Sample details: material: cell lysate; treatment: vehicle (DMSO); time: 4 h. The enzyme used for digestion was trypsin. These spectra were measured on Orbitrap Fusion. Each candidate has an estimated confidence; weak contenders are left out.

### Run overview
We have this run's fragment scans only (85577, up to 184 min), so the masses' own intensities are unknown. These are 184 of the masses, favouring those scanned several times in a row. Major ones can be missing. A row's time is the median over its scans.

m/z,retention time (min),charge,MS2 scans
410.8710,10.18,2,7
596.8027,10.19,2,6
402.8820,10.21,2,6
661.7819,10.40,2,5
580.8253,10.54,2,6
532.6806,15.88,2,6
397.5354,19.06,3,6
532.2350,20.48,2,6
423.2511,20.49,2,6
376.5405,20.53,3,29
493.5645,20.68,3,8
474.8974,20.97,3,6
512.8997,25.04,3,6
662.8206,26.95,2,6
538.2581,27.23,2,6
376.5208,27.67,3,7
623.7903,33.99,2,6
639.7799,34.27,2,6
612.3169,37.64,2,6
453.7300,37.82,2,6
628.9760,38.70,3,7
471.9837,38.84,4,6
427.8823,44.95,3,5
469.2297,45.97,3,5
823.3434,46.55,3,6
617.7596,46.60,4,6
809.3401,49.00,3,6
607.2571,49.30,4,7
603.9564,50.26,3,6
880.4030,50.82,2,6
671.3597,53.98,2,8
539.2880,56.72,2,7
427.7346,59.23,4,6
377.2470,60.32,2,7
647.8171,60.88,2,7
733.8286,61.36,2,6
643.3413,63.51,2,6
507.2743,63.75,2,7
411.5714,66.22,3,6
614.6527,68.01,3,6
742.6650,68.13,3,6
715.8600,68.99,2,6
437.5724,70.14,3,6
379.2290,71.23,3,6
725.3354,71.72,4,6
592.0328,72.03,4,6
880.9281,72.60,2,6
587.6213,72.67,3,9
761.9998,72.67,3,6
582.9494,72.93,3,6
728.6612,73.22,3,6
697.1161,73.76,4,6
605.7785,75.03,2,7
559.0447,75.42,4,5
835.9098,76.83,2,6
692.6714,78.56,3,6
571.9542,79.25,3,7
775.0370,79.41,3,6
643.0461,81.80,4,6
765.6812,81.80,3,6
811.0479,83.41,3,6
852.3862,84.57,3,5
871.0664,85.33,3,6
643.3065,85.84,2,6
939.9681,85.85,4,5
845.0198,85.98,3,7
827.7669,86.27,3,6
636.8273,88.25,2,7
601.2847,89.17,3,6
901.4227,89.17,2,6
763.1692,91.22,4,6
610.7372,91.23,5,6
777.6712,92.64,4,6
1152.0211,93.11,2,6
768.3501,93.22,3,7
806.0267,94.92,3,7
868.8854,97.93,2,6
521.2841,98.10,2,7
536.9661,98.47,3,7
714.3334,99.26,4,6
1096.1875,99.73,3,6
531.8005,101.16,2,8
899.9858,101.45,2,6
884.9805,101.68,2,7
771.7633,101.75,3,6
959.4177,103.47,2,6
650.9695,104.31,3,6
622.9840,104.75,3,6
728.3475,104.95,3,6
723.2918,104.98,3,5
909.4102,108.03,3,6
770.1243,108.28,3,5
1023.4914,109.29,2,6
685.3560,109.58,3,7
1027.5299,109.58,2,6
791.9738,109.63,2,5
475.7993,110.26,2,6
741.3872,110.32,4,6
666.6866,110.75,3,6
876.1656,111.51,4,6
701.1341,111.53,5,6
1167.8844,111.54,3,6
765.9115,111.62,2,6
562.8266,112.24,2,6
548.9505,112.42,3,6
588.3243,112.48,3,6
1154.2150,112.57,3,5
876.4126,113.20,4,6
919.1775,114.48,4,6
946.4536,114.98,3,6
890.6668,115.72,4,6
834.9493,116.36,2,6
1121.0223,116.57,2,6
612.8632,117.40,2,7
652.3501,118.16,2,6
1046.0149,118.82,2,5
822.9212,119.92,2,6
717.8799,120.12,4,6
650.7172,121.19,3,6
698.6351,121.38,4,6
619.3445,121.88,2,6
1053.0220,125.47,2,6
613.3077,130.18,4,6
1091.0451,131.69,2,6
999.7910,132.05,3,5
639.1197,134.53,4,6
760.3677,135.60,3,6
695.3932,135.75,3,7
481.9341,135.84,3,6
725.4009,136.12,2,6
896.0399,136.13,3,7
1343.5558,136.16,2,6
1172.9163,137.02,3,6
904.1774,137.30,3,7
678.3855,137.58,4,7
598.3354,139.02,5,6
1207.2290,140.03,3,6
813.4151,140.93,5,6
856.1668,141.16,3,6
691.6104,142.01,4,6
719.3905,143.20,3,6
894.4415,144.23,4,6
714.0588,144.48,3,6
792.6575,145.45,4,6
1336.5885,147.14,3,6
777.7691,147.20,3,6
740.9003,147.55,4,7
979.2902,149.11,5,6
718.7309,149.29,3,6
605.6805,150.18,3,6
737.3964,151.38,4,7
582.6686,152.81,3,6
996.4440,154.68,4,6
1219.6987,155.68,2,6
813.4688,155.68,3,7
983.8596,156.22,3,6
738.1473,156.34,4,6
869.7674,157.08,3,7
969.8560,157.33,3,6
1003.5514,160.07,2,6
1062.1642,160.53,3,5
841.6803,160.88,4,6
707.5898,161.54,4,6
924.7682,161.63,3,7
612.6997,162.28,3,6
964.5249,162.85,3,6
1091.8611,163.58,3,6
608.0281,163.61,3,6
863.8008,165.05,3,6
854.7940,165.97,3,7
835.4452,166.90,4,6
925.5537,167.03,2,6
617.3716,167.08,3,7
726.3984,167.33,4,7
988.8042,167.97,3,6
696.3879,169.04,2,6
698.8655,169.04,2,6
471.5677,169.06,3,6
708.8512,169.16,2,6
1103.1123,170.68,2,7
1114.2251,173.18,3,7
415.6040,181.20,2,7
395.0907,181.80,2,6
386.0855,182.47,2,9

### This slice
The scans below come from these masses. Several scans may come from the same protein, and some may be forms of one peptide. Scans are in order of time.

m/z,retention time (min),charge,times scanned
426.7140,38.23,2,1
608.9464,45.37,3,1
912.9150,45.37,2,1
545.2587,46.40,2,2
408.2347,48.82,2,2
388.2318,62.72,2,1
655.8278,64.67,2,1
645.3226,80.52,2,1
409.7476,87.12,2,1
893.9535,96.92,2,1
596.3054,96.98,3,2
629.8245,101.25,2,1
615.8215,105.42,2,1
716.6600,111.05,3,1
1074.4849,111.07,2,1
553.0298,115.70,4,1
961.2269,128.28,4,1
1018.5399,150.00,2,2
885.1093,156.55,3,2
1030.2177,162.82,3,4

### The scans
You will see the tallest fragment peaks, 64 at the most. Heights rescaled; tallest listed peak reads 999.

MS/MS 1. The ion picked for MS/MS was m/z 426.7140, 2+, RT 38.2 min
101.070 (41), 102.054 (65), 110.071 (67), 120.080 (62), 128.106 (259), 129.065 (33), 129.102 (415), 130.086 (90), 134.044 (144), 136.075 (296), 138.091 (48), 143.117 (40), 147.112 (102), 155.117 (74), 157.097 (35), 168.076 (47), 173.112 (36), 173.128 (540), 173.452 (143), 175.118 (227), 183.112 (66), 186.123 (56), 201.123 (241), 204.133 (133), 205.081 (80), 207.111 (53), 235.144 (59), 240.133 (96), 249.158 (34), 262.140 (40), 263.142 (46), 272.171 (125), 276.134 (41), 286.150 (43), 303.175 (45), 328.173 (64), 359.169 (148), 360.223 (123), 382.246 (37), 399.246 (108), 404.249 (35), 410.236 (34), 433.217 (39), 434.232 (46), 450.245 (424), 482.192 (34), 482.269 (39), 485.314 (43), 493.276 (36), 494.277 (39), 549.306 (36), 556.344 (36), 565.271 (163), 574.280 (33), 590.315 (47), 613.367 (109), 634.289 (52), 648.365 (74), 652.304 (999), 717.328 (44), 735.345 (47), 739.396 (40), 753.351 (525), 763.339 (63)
Putative peptide: VTSDFQR
Confidence: 0.99
Labelled peaks: 101.07 imm(Q) | 120.08 imm(F) | 173.13 a2 | 175.12 y1 | 183.11 b2-H2O | 201.12 b2 | 276.13 internal FQ | 286.15 y2-NH3 | 303.18 y2 | 433.22 y3-NH3 | 450.25 y3 | 565.27 y4 | 634.29 y5-H2O | 652.30 y5 | 735.35 y6-H2O | 753.35 y6

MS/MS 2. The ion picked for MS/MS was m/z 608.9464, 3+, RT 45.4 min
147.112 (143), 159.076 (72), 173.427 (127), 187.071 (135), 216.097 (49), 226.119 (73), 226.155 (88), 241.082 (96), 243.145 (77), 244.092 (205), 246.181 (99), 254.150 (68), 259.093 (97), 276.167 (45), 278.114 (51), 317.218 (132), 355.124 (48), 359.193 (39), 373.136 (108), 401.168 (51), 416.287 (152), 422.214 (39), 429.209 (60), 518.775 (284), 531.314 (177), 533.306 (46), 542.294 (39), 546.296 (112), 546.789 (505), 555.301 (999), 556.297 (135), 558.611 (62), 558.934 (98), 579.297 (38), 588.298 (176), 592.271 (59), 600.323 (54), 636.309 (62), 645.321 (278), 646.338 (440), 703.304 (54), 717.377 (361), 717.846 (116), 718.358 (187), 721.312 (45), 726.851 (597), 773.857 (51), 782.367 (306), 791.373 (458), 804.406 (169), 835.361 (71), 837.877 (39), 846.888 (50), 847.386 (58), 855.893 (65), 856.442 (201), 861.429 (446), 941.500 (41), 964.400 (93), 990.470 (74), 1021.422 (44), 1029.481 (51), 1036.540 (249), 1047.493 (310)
Putative peptide: GGEEYNKGEGSADDVAVK
Confidence: 0.99
Labelled peaks: 147.11 y1 | 159.08 internal SA | 187.07 internal GE | 216.10 a3 | 241.08 internal EE-H2O | 243.15 internal NK | 244.09 b3 | 246.18 y2 | 259.09 internal EE | 278.11 internal YN | 317.22 y3 | 355.12 b4-H2O | 359.19 y7^2 | 373.14 b4 | 401.17 internal ADDV | 416.29 y4 | 422.21 y9-H2O^2 | 429.21 internal NKGE | 531.31 y5 | 579.30 y12-H2O^2 | 588.30 y12^2 | 636.31 y13-H2O^2 | 645.32 y13^2 | 646.34 y6 | 717.38 y7 | 717.85 y14-H2O^2 | 726.85 y14^2 | 782.37 y15-H2O^2 | 791.37 y15^2 | 804.41 y8 | 835.36 b8 | 846.89 y16-H2O^2 | 847.39 y16-NH3^2 | 855.89 y16^2 | 861.43 y9 | 964.40 b9 | 990.47 y10 | 1021.42 b10 | 1029.48 y11-H2O | 1047.49 y11

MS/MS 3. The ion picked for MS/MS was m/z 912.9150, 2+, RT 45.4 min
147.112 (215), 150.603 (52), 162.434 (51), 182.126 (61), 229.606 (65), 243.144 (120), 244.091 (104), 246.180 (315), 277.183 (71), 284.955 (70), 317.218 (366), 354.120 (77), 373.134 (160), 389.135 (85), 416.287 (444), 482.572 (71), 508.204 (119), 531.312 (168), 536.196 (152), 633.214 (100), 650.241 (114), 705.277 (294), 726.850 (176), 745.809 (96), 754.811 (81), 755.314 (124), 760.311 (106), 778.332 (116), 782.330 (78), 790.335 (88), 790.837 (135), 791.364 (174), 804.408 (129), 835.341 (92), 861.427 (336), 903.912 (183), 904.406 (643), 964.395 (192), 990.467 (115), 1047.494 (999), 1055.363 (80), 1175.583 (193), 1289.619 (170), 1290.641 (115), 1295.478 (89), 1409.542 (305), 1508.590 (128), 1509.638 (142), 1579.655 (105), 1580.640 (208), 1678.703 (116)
The same neutral mass as scan 2, in a different charge state and at about the same time. Recurring here: scan 2's y4, y5, y8, y9, y10, y11, y14^2 and y15^2.
Putative peptide: GGEEYNKGEGSADDVAVK
Confidence: 0.99
Labelled peaks: 147.11 y1 | 243.14 internal NK | 244.09 b3 | 246.18 y2 | 317.22 y3 | 373.13 b4 | 416.29 y4 | 508.20 a5 | 531.31 y5 | 536.20 b5 | 633.21 b6-NH3 | 650.24 b6 | 705.28 b14^2 | 726.85 y14^2 | 745.81 b15-H2O^2 | 754.81 b15^2 | 755.31 b15^2 iso1 | 760.31 b7-H2O | 778.33 b7 | 790.34 b16^2 | 790.84 b16^2 iso1 | 791.36 y15^2 | 804.41 y8 | 835.34 b8 | 861.43 y9 | 903.91 parent-H2O^2 | 904.41 parent-NH3^2 | 964.40 b9 | 990.47 y10 | 1047.49 y11 | 1175.58 y12 | 1289.62 y13 | 1409.54 b14 | 1508.59 b15 | 1579.66 b16 | 1678.70 b17

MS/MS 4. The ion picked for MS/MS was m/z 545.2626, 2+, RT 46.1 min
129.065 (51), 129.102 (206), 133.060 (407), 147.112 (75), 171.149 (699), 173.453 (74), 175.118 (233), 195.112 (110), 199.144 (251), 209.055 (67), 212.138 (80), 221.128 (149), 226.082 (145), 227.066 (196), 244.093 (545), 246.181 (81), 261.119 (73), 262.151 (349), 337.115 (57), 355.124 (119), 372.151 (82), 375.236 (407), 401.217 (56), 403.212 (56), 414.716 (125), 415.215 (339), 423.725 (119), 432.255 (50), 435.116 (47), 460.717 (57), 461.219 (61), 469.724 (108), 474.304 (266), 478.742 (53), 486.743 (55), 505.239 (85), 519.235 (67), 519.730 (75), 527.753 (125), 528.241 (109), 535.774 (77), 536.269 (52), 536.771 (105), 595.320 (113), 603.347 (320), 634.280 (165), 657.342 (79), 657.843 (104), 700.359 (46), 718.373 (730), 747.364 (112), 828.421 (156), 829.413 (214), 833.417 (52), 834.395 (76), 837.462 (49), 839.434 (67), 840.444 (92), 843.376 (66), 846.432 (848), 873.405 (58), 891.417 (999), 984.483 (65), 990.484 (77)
Putative peptide: DQQDEVISR
Confidence: 0.99
Labelled peaks: 175.12 y1 | 226.08 b2-H2O | 227.07 b2-NH3 | 244.09 b2 | 262.15 y2 | 355.12 b3-NH3 | 372.15 b3 | 375.24 y3 | 414.72 y7-H2O^2 | 474.30 y4 | 478.74 y8-H2O^2 | 603.35 y5 | 700.36 y6-H2O | 718.37 y6 | 828.42 y7-H2O | 829.41 y7-NH3 | 846.43 y7
Likely interfering peptide: VVGSLENTDR [z=2] - 199.14 b2 | 505.24 y4 | 634.28 y5 | 747.36 y6 | 834.40 y7 | 891.42 y8 | 990.48 y9

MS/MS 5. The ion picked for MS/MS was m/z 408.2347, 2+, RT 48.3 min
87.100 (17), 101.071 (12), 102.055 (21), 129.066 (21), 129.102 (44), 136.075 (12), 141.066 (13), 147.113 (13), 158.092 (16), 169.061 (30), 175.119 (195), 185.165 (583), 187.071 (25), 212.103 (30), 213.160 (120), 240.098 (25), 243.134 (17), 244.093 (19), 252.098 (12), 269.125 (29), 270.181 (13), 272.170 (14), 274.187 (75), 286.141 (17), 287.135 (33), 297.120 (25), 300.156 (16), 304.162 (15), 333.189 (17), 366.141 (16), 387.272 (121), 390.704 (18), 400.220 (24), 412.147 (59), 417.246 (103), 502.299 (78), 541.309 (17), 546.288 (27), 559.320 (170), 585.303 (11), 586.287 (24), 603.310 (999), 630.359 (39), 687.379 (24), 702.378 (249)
Putative peptide: IVGEIER
Confidence: 0.99
Labelled peaks: 102.06 imm(E) | 158.09 y1-NH3 | 175.12 y1 | 185.17 a2 | 213.16 b2 | 243.13 internal EI | 270.18 b3 | 286.14 internal VGE | 287.14 y2-NH3 | 300.16 internal GEI | 304.16 y2 | 400.22 y3-NH3 | 417.25 y3 | 546.29 y4 | 585.30 y5-H2O | 586.29 y5-NH3 | 603.31 y5 | 702.38 y6
Likely interfering peptide: EGAGDLVR [z=2] - 187.07 b2 | 274.19 y2 | 387.27 y3 | 502.30 y4 | 559.32 y5 | 630.36 y6 | 687.38 y7

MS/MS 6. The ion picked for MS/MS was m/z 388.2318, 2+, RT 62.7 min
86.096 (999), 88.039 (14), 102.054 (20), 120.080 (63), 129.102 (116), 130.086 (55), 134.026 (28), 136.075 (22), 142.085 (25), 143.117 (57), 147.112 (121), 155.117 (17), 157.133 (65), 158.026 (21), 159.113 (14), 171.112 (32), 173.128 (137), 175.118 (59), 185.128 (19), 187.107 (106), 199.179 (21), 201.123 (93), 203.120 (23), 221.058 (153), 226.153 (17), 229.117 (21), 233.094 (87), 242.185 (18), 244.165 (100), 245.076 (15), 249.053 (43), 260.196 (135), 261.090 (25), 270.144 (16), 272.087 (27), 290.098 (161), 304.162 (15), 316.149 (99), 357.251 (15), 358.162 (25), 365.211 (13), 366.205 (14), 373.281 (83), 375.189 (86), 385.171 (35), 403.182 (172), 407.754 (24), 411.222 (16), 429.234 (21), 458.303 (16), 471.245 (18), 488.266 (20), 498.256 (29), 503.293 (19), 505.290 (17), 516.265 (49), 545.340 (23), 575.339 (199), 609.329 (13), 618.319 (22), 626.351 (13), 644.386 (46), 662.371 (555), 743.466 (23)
Putative peptide: ISSDLLK
Confidence: 0.98
Labelled peaks: 86.10 imm(L/I) | 88.04 imm(D) | 129.10 y1-H2O | 130.09 y1-NH3 | 147.11 y1 | 173.13 a2 | 201.12 b2 | 229.12 internal DL | 242.19 y2-H2O | 260.20 y2 | 270.14 b3-H2O | 272.09 internal SSD-H2O | 290.10 internal SSD | 316.15 internal SDL | 373.28 y3 | 375.19 a4 | 385.17 b4-H2O | 403.18 b4 | 429.23 internal SDLL | 498.26 b5-H2O | 516.27 b5 | 575.34 y5 | 662.37 y6

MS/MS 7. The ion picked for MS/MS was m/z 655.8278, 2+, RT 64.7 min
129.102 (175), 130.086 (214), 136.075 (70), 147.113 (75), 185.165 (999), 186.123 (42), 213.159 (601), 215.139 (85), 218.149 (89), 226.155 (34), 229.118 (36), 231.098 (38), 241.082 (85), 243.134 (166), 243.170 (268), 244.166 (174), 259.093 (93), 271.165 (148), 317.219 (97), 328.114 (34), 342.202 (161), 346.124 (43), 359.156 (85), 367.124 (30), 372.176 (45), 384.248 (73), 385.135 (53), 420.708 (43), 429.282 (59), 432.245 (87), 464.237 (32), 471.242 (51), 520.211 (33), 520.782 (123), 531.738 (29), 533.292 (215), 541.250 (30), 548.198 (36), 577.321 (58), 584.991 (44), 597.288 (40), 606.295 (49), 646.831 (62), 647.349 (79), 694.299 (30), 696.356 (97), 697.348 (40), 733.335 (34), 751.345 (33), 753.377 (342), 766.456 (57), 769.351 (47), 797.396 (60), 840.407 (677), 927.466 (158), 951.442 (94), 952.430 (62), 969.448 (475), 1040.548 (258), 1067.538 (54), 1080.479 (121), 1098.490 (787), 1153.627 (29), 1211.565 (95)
Putative peptide: VLEESGYTDVAK
Confidence: 0.99
Labelled peaks: 129.10 y1-H2O | 130.09 y1-NH3 | 136.08 imm(Y) | 147.11 y1 | 185.17 a2 | 213.16 b2 | 215.14 internal LE-CO | 218.15 y2 | 231.10 internal EE-CO | 241.08 internal EE-H2O | 243.13 internal LE | 259.09 internal EE | 317.22 y3 | 328.11 internal EES-H2O | 342.20 b3 | 346.12 internal EES | 372.18 internal LEE | 420.71 y8^2 | 432.25 y4 | 471.24 b4 | 533.29 y5 | 597.29 b6-H2O | 606.30 y11^2 | 696.36 y6 | 753.38 y7 | 840.41 y8 | 951.44 y9-H2O | 952.43 y9-NH3 | 969.45 y9 | 1080.48 y10-H2O | 1098.49 y10

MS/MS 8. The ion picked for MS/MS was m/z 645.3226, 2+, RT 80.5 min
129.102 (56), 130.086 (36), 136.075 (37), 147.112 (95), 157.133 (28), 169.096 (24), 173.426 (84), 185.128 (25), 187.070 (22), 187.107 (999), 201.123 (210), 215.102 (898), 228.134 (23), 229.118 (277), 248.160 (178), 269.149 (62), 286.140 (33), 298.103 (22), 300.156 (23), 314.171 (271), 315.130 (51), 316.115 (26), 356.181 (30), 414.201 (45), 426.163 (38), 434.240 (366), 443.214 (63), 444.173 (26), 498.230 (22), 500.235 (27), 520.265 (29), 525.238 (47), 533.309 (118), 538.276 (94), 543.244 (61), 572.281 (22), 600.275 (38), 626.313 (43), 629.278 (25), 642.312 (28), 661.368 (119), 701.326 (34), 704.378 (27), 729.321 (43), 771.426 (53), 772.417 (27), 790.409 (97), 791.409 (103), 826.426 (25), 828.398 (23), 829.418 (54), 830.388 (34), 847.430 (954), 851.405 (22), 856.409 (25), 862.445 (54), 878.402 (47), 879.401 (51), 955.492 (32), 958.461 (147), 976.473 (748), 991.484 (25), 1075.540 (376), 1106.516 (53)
Putative peptide: DVVEGEQVWTK
Confidence: 0.99
Labelled peaks: 129.10 y1-H2O | 130.09 y1-NH3 | 147.11 y1 | 187.07 internal EG | 187.11 a2 | 201.12 internal VE-CO | 215.10 b2 | 228.13 internal QV | 229.12 internal VE | 248.16 y2 | 286.14 internal VEG | 298.10 internal EGE-H2O | 314.17 b3 | 315.13 internal GEQ | 316.12 internal EGE | 414.20 internal GEQV | 434.24 y3 | 443.21 b4 | 444.17 internal EGEQ | 500.24 b5 | 533.31 y4 | 538.28 y9^2 | 629.28 b6 | 661.37 y5 | 790.41 y6 | 829.42 y7-H2O | 847.43 y7 | 856.41 b8 | 958.46 y8-H2O | 976.47 y8 | 1075.54 y9

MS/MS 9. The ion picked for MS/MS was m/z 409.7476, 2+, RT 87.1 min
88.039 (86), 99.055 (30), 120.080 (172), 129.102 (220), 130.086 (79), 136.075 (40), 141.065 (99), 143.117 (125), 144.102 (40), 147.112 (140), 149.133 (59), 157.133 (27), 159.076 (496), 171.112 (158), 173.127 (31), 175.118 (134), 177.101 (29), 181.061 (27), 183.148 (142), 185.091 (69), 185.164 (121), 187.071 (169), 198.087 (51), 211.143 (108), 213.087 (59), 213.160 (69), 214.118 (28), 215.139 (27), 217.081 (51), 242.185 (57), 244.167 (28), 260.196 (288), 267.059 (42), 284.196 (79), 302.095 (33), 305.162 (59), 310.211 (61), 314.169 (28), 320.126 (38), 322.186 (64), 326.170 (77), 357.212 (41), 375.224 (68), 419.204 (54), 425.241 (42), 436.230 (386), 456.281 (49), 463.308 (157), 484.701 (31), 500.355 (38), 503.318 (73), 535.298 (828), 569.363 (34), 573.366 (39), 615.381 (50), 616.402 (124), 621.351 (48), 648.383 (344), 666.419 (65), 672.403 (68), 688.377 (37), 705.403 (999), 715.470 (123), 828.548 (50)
Putative peptide: LGIVNFR
Confidence: 0.99
Labelled peaks: 120.08 imm(F) | 143.12 a2 | 171.11 b2 | 175.12 y1 | 185.16 internal IV-CO | 213.16 internal IV | 214.12 internal VN | 284.20 b3 | 305.16 y2-NH3 | 322.19 y2 | 419.20 y3-NH3 | 436.23 y3 | 535.30 y4 | 648.38 y5 | 688.38 y6-NH3 | 705.40 y6

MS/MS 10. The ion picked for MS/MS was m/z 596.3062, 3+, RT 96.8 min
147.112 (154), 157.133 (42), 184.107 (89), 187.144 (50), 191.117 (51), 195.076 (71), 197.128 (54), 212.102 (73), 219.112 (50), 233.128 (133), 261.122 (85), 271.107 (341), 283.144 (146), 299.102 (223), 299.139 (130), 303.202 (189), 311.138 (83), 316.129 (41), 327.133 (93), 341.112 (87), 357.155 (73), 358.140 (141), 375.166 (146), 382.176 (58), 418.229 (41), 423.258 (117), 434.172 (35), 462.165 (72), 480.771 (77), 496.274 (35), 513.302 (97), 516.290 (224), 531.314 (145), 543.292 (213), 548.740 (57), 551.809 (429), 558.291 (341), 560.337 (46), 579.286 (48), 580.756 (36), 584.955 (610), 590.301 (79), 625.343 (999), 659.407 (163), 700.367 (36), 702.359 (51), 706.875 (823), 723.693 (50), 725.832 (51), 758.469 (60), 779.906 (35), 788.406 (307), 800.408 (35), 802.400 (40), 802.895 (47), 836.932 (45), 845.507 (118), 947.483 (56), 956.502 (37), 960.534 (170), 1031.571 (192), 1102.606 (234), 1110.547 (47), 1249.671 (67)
Putative peptide: NPYYFAADSVKLDGVK
Confidence: 0.99
Labelled peaks: 147.11 y1 | 184.11 a2 | 191.12 internal FA-CO | 195.08 b2-NH3 | 212.10 b2 | 219.11 internal FA | 233.13 internal PY-CO | 261.12 internal PY | 283.14 internal YF-CO | 299.14 internal YY-CO | 303.20 y3 | 311.14 internal YF | 327.13 internal YY | 357.16 b3-H2O | 358.14 b3-NH3 | 375.17 b3 | 382.18 internal YFA | 418.23 y4 | 423.26 y8^2 | 480.77 y9^2 | 513.30 y5-H2O | 516.29 y10^2 | 531.31 y5 | 543.29 y11-NH3^2 | 551.81 y11^2 | 558.29 y15^3 | 590.30 parent-H2O^3 | 625.34 y12^2 | 659.41 y6 | 706.88 y13^2 | 758.47 y7 | 788.41 y14^2 | 836.93 y15^2 | 845.51 y8 | 960.53 y9 | 1031.57 y10 | 1102.61 y11 | 1249.67 y12

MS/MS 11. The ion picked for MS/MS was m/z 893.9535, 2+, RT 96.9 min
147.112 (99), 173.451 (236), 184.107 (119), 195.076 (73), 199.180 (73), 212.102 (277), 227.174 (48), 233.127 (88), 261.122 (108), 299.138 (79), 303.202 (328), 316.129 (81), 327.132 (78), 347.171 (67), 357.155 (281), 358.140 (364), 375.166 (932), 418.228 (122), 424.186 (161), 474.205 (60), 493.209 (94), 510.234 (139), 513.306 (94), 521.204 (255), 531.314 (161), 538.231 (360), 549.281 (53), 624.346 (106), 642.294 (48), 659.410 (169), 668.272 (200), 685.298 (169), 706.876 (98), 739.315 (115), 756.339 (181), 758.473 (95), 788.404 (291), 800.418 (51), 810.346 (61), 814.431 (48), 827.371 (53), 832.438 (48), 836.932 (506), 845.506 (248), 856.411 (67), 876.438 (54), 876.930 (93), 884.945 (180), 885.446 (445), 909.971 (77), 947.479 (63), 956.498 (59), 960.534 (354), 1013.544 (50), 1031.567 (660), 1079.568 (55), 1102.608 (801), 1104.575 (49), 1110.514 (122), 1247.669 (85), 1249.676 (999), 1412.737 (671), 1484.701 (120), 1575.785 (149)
Same neutral mass as scan 10, in a different charge state and at about the same time. The peaks in common include scan 10's y8, y9, y10, y11, y12, y13^2, y14^2 and y15^2.
Putative peptide: NPYYFAADSVKLDGVK
Confidence: 0.99
Labelled peaks: 147.11 y1 | 184.11 a2 | 195.08 b2-NH3 | 212.10 b2 | 233.13 internal PY-CO | 261.12 internal PY | 299.14 internal YY-CO | 303.20 y3 | 327.13 internal YY | 347.17 a3 | 357.16 b3-H2O | 358.14 b3-NH3 | 375.17 b3 | 418.23 y4 | 424.19 internal PYY | 474.21 internal YYF | 510.23 a4 | 513.31 y5-H2O | 521.20 b4-NH3 | 531.31 y5 | 538.23 b4 | 642.29 internal PYYFA | 659.41 y6 | 668.27 b5-NH3 | 685.30 b5 | 706.88 y13^2 | 739.32 b6-NH3 | 756.34 b6 | 758.47 y7 | 788.40 y14^2 | 810.35 b7-NH3 | 827.37 b7 | 836.93 y15^2 | 845.51 y8 | 884.95 parent-H2O^2 | 885.45 parent-NH3^2 | 960.53 y9 | 1031.57 y10 | 1102.61 y11 | 1249.68 y12 | 1412.74 y13 | 1484.70 b13

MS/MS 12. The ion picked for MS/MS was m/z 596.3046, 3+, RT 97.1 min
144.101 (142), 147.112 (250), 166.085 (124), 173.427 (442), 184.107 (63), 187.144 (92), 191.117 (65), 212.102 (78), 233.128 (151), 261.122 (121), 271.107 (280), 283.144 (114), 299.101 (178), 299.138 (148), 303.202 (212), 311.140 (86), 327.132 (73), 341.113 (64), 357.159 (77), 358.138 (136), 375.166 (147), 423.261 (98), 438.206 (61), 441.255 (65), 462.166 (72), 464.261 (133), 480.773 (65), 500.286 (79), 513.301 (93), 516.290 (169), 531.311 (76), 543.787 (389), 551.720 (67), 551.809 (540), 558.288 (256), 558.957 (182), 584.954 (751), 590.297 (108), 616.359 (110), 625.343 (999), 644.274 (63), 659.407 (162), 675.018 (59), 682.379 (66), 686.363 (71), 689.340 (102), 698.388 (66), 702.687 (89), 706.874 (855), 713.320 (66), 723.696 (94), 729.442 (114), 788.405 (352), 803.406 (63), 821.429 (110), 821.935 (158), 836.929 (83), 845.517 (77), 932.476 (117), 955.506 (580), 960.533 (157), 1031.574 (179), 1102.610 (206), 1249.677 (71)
Same neutral mass as scan 11, in a different charge state and at about the same time. Shared peaks include scan 11's y8, y9, y10, y11, y12, y13^2, y14^2 and y15^2.
Putative peptide: NPYYFAADSVKLDGVK
Confidence: 0.99
Labelled peaks: 147.11 y1 | 184.11 a2 | 212.10 b2 | 233.13 internal PY-CO | 261.12 internal PY | 283.14 internal YF-CO | 299.14 internal YY-CO | 303.20 y3 | 311.14 internal YF | 327.13 internal YY | 357.16 b3-H2O | 358.14 b3-NH3 | 375.17 b3 | 423.26 y8^2 | 480.77 y9^2 | 513.30 y5-H2O | 516.29 y10^2 | 531.31 y5 | 551.81 y11^2 | 558.29 y15^3 | 590.30 parent-H2O^3 | 625.34 y12^2 | 659.41 y6 | 706.87 y13^2 | 788.41 y14^2 | 836.93 y15^2 | 845.52 y8 | 960.53 y9 | 1031.57 y10 | 1102.61 y11 | 1249.68 y12

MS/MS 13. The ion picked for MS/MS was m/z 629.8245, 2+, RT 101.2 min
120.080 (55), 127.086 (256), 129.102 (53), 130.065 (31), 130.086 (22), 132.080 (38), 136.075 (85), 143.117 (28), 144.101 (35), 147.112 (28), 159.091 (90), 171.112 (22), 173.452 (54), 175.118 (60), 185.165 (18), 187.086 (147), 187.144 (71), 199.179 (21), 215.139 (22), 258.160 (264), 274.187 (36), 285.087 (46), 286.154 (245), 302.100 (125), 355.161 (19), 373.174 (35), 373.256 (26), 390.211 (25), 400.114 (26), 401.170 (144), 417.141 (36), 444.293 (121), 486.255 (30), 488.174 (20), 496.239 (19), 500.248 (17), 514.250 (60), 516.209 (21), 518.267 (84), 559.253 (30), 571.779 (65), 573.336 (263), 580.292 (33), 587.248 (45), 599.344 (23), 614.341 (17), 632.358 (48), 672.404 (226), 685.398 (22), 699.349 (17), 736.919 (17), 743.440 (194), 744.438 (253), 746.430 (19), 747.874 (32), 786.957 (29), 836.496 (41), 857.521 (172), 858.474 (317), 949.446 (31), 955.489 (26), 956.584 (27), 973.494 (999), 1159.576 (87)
Putative peptide: VWDDAVEAVVR
Confidence: 0.99
Labelled peaks: 143.12 internal AV-CO | 159.09 imm(W) | 171.11 internal AV | 175.12 y1 | 258.16 a2 | 274.19 y2 | 286.15 b2 | 373.26 y3 | 417.14 internal WDD | 444.29 y4 | 488.17 internal WDDA | 516.21 b4 | 559.25 a5 | 571.78 y10-NH3^2 | 573.34 y5 | 580.29 y10^2 | 587.25 b5 | 672.40 y6 | 743.44 y7 | 858.47 y8 | 955.49 y9-H2O | 973.49 y9 | 1159.58 y10
Likely interfering peptide: DGEVLLLQNTR [z=2] - 302.10 b3 | 390.21 y3 | 514.25 b5 | 518.27 y4 | 744.44 y6 | 857.52 y7 | 956.58 y8

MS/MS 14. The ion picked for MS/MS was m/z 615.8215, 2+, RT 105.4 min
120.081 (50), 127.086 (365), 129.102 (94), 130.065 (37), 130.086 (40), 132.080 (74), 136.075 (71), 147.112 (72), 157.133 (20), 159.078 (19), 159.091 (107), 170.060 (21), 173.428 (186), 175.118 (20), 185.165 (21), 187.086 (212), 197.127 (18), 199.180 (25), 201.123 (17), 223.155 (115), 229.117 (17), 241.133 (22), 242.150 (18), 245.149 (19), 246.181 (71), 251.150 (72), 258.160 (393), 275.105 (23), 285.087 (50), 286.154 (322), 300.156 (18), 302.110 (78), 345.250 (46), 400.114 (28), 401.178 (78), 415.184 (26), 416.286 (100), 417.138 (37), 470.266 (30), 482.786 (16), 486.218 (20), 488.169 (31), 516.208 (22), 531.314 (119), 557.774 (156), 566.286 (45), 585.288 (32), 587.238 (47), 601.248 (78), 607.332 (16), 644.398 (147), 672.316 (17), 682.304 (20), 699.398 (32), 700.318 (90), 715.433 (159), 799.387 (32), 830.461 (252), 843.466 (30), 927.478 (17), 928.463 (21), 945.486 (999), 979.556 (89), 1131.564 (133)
Putative peptide: VWDDAIDAVVK
Confidence: 0.99
Labelled peaks: 129.10 y1-H2O | 130.09 y1-NH3 | 147.11 y1 | 159.09 imm(W) | 201.12 internal ID-CO | 229.12 internal ID | 246.18 y2 | 258.16 a2 | 286.15 b2 | 300.16 internal DAI | 302.11 internal WD | 345.25 y3 | 401.18 b3 | 415.18 internal DDAI | 416.29 y4 | 417.14 internal WDD | 516.21 b4 | 531.31 y5 | 557.77 y10-NH3^2 | 566.29 y10^2 | 644.40 y6 | 715.43 y7 | 830.46 y8 | 927.48 y9-H2O | 928.46 y9-NH3 | 945.49 y9 | 1131.56 y10

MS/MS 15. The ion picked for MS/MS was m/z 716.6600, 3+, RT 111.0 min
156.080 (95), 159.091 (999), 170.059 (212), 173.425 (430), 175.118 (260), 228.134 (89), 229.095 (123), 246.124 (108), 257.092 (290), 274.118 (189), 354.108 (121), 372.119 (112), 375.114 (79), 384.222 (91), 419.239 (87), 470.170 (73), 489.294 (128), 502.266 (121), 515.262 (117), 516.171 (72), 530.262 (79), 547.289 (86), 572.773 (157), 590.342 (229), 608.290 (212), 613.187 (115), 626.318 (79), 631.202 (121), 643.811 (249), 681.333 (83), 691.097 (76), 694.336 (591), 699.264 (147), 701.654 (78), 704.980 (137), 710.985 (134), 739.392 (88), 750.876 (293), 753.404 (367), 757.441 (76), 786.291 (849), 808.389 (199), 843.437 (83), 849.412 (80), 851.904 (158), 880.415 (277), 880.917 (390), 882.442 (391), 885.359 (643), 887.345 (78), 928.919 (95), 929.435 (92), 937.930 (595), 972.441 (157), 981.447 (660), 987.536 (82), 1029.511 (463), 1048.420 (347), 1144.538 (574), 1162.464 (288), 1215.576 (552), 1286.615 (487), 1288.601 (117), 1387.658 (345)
Putative peptide: WSDGSDLTAADFEYTWKR
Confidence: 0.99
Labelled peaks: 159.09 imm(W) | 175.12 y1 | 246.12 a2 | 274.12 b2 | 375.11 internal DGSD | 489.29 y3 | 515.26 y7^2 | 572.77 y8^2 | 590.34 y4 | 608.29 y9^2 | 643.81 y10^2 | 694.34 y11^2 | 710.99 parent-NH3^3 | 750.88 y12^2 | 753.40 y5 | 808.39 y13^2 | 851.90 y14^2 | 880.42 y15^2 | 880.92 y15^2 iso1 | 882.44 y6 | 928.92 y16-H2O^2 | 937.93 y16^2 | 972.44 y17-H2O^2 | 981.45 y17^2 | 1029.51 y7 | 1144.54 y8 | 1215.58 y9 | 1286.62 y10 | 1387.66 y11

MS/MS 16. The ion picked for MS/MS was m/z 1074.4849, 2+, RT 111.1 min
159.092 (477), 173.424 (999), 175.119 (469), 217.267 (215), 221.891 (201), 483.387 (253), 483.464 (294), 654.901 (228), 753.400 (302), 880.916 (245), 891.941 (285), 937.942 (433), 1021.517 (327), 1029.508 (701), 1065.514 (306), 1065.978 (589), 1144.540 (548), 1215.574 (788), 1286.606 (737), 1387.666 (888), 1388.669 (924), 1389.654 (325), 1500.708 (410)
Same neutral mass as scan 15, in a different charge state and at about the same time. The peaks in common include scan 15's y1, y5, y7, y8, y9, y10, y11 and y16^2.
Putative peptide: WSDGSDLTAADFEYTWKR
Confidence: 0.90
Labelled peaks: 159.09 imm(W) | 175.12 y1 | 753.40 y5 | 937.94 y16^2 | 1029.51 y7 | 1065.98 parent-NH3^2 | 1144.54 y8 | 1215.57 y9 | 1286.61 y10 | 1387.67 y11 | 1388.67 y11 iso1

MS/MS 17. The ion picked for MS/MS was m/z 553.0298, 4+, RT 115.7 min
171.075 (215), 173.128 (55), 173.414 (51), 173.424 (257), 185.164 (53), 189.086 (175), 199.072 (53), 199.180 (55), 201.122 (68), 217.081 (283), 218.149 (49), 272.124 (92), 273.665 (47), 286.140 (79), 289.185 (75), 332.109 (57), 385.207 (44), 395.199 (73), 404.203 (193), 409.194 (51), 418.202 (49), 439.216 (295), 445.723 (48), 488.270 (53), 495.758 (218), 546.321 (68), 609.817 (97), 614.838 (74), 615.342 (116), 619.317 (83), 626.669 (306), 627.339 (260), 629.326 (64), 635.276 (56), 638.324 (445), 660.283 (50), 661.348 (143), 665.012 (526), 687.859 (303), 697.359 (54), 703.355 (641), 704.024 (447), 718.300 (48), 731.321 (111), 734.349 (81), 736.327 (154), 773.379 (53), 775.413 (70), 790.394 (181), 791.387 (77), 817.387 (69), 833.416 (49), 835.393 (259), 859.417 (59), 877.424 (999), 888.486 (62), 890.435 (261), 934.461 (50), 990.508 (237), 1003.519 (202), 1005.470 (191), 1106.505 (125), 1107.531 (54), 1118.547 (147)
Putative peptide: TDDFRTVVGDLISEDKEAAK
Confidence: 0.99
Labelled peaks: 189.09 a2 | 199.07 b2-H2O | 201.12 y2-NH3 | 217.08 b2 | 218.15 y2 | 272.12 internal VGD | 273.67 y5^2 | 286.14 internal GDL | 289.19 y3 | 332.11 b3 | 385.21 internal VGDL | 409.19 b7-H2O^2 | 418.20 b7^2 | 439.22 y8^2 | 495.76 y9^2 | 546.32 y5 | 609.82 y11^2 | 626.67 y17^3 | 635.28 b5 | 638.32 y12^2 | 661.35 y6 | 665.01 y18^3 | 687.86 y13^2 | 703.36 y19^3 | 736.33 b6 | 790.39 y7 | 817.39 b7-H2O | 835.39 b7 | 859.42 y8-H2O | 877.42 y8 | 934.46 b8 | 990.51 y9 | 1106.51 b10

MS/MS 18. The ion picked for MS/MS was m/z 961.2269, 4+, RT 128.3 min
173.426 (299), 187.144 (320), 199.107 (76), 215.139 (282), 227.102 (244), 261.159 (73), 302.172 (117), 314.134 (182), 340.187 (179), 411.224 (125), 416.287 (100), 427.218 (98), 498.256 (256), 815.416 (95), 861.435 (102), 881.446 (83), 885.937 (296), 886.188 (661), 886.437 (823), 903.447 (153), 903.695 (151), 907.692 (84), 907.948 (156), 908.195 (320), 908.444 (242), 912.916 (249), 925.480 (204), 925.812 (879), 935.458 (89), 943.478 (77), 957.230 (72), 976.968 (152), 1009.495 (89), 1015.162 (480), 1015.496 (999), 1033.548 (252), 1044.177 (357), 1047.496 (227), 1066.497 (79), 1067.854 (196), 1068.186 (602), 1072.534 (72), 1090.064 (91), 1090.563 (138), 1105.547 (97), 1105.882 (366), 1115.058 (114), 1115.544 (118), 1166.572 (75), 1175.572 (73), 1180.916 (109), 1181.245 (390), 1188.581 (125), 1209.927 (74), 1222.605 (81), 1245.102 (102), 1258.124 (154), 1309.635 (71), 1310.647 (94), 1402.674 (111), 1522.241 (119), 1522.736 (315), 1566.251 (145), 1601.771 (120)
Relative to scan 2, this peptide measures about 2017.06 Da heavier. Recurring here: that scan's y4, y9 and y11.
Putative peptide: TLSPELASPAAWELFYIKGGEEYNKGEGSADDVAVK
Confidence: 0.90
Labelled peaks: 187.14 a2 | 215.14 b2 | 302.17 b3 | 314.13 internal SPE | 340.19 internal PEL | 411.22 internal PELA | 416.29 y4 | 427.22 internal LSPE | 498.26 internal PELAS | 861.44 y9 | 885.94 y33^4 | 886.19 y33^4 iso1 | 886.44 y33^4 iso2 | 907.69 y34^4 | 907.95 y34^4 iso1 | 908.20 y34^4 iso2 | 908.44 y34^4 iso3 | 912.92 y18^2 | 935.46 y25^3 | 976.97 y19^2 | 1015.16 y28^3 | 1015.50 y28^3 iso1 | 1044.18 y29^3 | 1047.50 y11 | 1067.85 y30^3 | 1068.19 y30^3 iso1 | 1105.55 y31^3 | 1105.88 y31^3 iso1 | 1180.92 y33^3 | 1181.25 y33^3 iso1 | 1188.58 y22^2 | 1209.93 y34^3 | 1245.10 y23^2 | 1309.64 y24^2 | 1402.67 y25^2 | 1522.24 y28^2 | 1522.74 y28^2 iso1

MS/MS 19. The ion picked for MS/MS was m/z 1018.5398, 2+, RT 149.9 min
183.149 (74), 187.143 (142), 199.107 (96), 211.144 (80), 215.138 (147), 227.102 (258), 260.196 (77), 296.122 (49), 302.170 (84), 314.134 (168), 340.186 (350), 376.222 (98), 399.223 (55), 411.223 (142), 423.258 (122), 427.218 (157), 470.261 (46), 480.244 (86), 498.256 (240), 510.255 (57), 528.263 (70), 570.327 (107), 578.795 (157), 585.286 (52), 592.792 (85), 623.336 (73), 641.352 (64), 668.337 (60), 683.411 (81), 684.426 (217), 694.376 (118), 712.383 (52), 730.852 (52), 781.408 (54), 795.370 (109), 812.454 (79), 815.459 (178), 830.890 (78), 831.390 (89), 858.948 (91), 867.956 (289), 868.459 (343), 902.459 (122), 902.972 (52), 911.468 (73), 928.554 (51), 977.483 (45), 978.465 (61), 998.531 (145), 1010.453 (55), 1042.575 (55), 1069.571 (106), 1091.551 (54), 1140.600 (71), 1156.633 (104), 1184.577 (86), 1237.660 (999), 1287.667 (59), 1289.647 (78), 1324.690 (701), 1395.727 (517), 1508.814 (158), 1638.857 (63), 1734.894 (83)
Putative peptide: TLSPELASPAAWELFYIK
Confidence: 0.99
Labelled peaks: 187.14 a2 | 199.11 internal PE-CO | 215.14 b2 | 227.10 internal PE | 260.20 y2 | 296.12 internal SPE-H2O | 302.17 b3 | 314.13 internal SPE | 340.19 internal PEL | 399.22 b4 | 411.22 internal PELA | 423.26 y3 | 427.22 internal LSPE | 498.26 internal PELAS | 510.26 b5-H2O | 528.26 b5 | 570.33 y4 | 623.34 b6-H2O | 641.35 b6 | 668.34 internal PAAWEL | 683.41 y5 | 694.38 b7-H2O | 712.38 b7 | 781.41 b8-H2O | 812.45 y6 | 858.95 y15-H2O^2 | 867.96 y15^2 | 868.46 y15^2 iso1 | 902.46 y16-H2O^2 | 911.47 y16^2 | 998.53 y7 | 1069.57 y8 | 1140.60 y9 | 1237.66 y10 | 1324.69 y11 | 1395.73 y12 | 1508.81 y13 | 1734.89 y15

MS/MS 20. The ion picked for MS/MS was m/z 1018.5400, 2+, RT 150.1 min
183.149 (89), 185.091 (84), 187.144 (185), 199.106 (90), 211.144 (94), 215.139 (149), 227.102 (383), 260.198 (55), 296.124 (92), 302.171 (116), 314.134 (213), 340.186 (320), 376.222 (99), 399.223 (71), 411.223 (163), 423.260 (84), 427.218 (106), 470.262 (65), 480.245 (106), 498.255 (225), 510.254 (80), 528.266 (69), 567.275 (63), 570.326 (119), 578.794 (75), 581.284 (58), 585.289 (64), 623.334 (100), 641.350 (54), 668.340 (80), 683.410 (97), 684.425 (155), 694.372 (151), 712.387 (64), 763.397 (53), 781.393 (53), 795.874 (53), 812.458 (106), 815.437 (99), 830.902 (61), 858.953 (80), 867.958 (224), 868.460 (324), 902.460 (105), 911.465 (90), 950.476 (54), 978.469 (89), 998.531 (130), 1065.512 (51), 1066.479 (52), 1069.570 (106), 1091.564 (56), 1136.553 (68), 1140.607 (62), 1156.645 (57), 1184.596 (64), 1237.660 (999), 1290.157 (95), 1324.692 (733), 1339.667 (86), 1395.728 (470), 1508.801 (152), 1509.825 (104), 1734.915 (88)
Same precursor as scan 19 and at about the same time. The peaks in common include that scan's y9, y10, y11, y12, y13, y15, y15^2 and y16^2.
Putative peptide: TLSPELASPAAWELFYIK
Confidence: 0.99
Labelled peaks: 185.09 internal SP | 187.14 a2 | 199.11 internal PE-CO | 215.14 b2 | 227.10 internal PE | 260.20 y2 | 296.12 internal SPE-H2O | 302.17 b3 | 314.13 internal SPE | 340.19 internal PEL | 399.22 b4 | 411.22 internal PELA | 423.26 y3 | 427.22 internal LSPE | 498.26 internal PELAS | 510.25 b5-H2O | 528.27 b5 | 570.33 y4 | 623.33 b6-H2O | 641.35 b6 | 668.34 internal PAAWEL | 683.41 y5 | 694.37 b7-H2O | 712.39 b7 | 812.46 y6 | 858.95 y15-H2O^2 | 867.96 y15^2 | 868.46 y15^2 iso1 | 902.46 y16-H2O^2 | 911.47 y16^2 | 998.53 y7 | 1069.57 y8 | 1140.61 y9 | 1237.66 y10 | 1324.69 y11 | 1395.73 y12 | 1508.80 y13 | 1734.92 y15

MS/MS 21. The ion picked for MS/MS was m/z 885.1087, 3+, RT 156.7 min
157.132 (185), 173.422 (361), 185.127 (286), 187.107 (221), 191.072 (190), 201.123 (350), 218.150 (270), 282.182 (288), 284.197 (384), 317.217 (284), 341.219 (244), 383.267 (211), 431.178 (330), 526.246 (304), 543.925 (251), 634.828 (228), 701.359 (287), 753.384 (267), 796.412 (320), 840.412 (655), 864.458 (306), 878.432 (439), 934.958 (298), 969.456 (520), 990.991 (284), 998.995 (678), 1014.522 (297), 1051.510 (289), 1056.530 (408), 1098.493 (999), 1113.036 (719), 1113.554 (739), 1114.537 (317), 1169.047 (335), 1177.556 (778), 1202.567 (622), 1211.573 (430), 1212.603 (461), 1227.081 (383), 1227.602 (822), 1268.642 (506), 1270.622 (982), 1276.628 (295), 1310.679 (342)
Relative to scan 7, the neutral mass is about 1342.66 Da heavier. The peaks in common include scan 7's y2, y3, y7, y8, y9 and y10.
Putative peptide: ISVEDIQDSVEKVLEESGYTDVAK
Confidence: 0.99
Labelled peaks: 187.11 internal SV | 201.12 b2 | 218.15 y2 | 282.18 b3-H2O | 317.22 y3 | 431.18 internal SVED | 526.25 b5-H2O | 753.38 y7 | 840.41 y8 | 934.96 y17^2 | 969.46 y9 | 999.00 y18^2 | 1098.49 y10 | 1113.04 y20^2 | 1169.05 b21^2 | 1177.56 y21^2 | 1211.57 y11 | 1227.08 y22^2 | 1270.62 y23^2

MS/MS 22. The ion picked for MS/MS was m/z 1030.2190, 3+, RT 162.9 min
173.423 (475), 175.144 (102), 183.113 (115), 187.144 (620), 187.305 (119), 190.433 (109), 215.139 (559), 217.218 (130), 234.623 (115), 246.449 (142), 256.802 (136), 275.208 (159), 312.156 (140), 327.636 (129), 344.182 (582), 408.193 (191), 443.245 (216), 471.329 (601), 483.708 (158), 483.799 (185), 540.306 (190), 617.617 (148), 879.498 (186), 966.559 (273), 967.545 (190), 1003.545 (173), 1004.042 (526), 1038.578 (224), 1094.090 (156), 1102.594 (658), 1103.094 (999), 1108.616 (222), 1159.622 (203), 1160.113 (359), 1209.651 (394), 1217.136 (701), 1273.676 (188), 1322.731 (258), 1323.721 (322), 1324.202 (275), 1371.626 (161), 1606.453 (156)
Putative peptide: TLEVTLNNPTPYFLYLTAASNFFPVKK
Confidence: 0.99
Labelled peaks: 187.14 a2 | 215.14 b2 | 275.21 y2 | 344.18 b3 | 408.19 internal PYF | 443.25 b4 | 471.33 y4 | 879.50 y7 | 966.56 y8 | 1003.55 y17^2 | 1094.09 y19-NH3^2 | 1102.59 y19^2 | 1103.09 y19^2 iso1 | 1108.62 y10 | 1159.62 y20^2 | 1209.65 y11 | 1322.73 y12 | 1323.72 y23^2

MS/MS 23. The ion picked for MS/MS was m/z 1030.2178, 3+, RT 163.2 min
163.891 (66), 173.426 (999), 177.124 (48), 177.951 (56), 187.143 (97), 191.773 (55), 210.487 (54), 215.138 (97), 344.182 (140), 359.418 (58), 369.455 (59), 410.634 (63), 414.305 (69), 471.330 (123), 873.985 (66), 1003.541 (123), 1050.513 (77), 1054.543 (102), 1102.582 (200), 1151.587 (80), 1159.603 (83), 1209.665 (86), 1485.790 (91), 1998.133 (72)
The same precursor as scan 22 and at about the same time. The peaks in common include scan 22's b2, b3, y4, y11, y17^2, y19^2 and y20^2.
Putative peptide: TLEVTLNNPTPYFLYLTAASNFFPVKK
Confidence: 0.90
Labelled peaks: 187.14 a2 | 215.14 b2 | 344.18 b3 | 471.33 y4 | 1003.54 y17^2 | 1102.58 y19^2 | 1159.60 y20^2 | 1209.67 y11 | 1485.79 y13

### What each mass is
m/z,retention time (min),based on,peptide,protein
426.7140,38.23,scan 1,VTSDFQR,Ribonucleoside triphosphate reductase (A0ABV1DFC7)
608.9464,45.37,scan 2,GGEEYNKGEGSADDVAVK,"ABC transporter, substrate-binding protein, family 5 (C0D7Y4)"
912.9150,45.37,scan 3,GGEEYNKGEGSADDVAVK,"ABC transporter, substrate-binding protein, family 5 (C0D7Y4)"
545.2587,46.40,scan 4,DQQDEVISR,Glycine radical domain protein (C0CSX3)
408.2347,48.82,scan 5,IVGEIER,RbsD/FucU domain-containing protein (A0ABV1DB14)
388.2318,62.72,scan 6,ISSDLLK,RbsD/FucU domain-containing protein (A0ABV1DB14)
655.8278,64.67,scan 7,VLEESGYTDVAK,Ribonucleoside triphosphate reductase (A0ABV1DFC7)
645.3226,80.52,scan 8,DVVEGEQVWTK,"ABC transporter, substrate-binding protein, family 5 (C0D7Y4)"
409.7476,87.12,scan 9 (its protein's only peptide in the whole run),LGIVNFR,Pyridoxal-dependent decarboxylase domain protein (C0D9J0) (rests on one peptide)
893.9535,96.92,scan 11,NPYYFAADSVKLDGVK,"ABC transporter, substrate-binding protein, family 5 (C0D7Y4)"
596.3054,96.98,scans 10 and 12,NPYYFAADSVKLDGVK,"ABC transporter, substrate-binding protein, family 5 (C0D7Y4)"
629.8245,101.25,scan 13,VWDDAVEAVVR,a variant or close relative of RbsD/FucU domain-containing protein (A0ABV1DB14)
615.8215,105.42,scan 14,VWDDAIDAVVK,RbsD/FucU domain-containing protein (A0ABV1DB14)
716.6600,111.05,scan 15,WSDGSDLTAADFEYTWKR,"ABC transporter, substrate-binding protein, family 5 (C0D7Y4)"
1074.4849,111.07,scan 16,WSDGSDLTAADFEYTWKR,"ABC transporter, substrate-binding protein, family 5 (C0D7Y4)"
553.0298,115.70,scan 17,TDDFRTVVGDLISEDKEAAK,"ABC transporter, substrate-binding protein, family 5 (C0D7Y4)"
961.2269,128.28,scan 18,TLSPELASPAAWELFYIKGGEEYNKGEGSADDVAVK,"ABC transporter, substrate-binding protein, family 5 (C0D7Y4)"
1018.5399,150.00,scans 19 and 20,TLSPELASPAAWELFYIK,"ABC transporter, substrate-binding protein, family 5 (C0D7Y4)"
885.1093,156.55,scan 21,ISVEDIQDSVEKVLEESGYTDVAK,Ribonucleoside triphosphate reductase (A0ABV1DFC7)
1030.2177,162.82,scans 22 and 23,TLEVTLNNPTPYFLYLTAASNFFPVKK,"ABC transporter, substrate-binding protein, family 5 (C0D7Y4)"

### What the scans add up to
- Scans 1, 7 and 21: 3 peptides of Ribonucleoside triphosphate reductase (WMQ36_29450, A0ABV1DFC7, Enterocloster hominis). These scans cover residues 46-52 and 59-82 of its 495 residues.
- Scans 2, 3, 8, 10, 11, 12, 15, 16, 17, 18, 19, 20, 22 and 23: 8 peptides of ABC transporter, substrate-binding protein, family 5 (CLOSTASPAR_05381, C0D7Y4, [Clostridium] asparagiforme). These scans cover residues 118-171, 177-214, 241-256 and 360-379 of its 552 residues.
- Scans 5, 6, 13 and 14: 4 peptides of RbsD/FucU domain-containing protein (WMQ36_21610, A0ABV1DB14, Enterocloster hominis) or of its close relatives.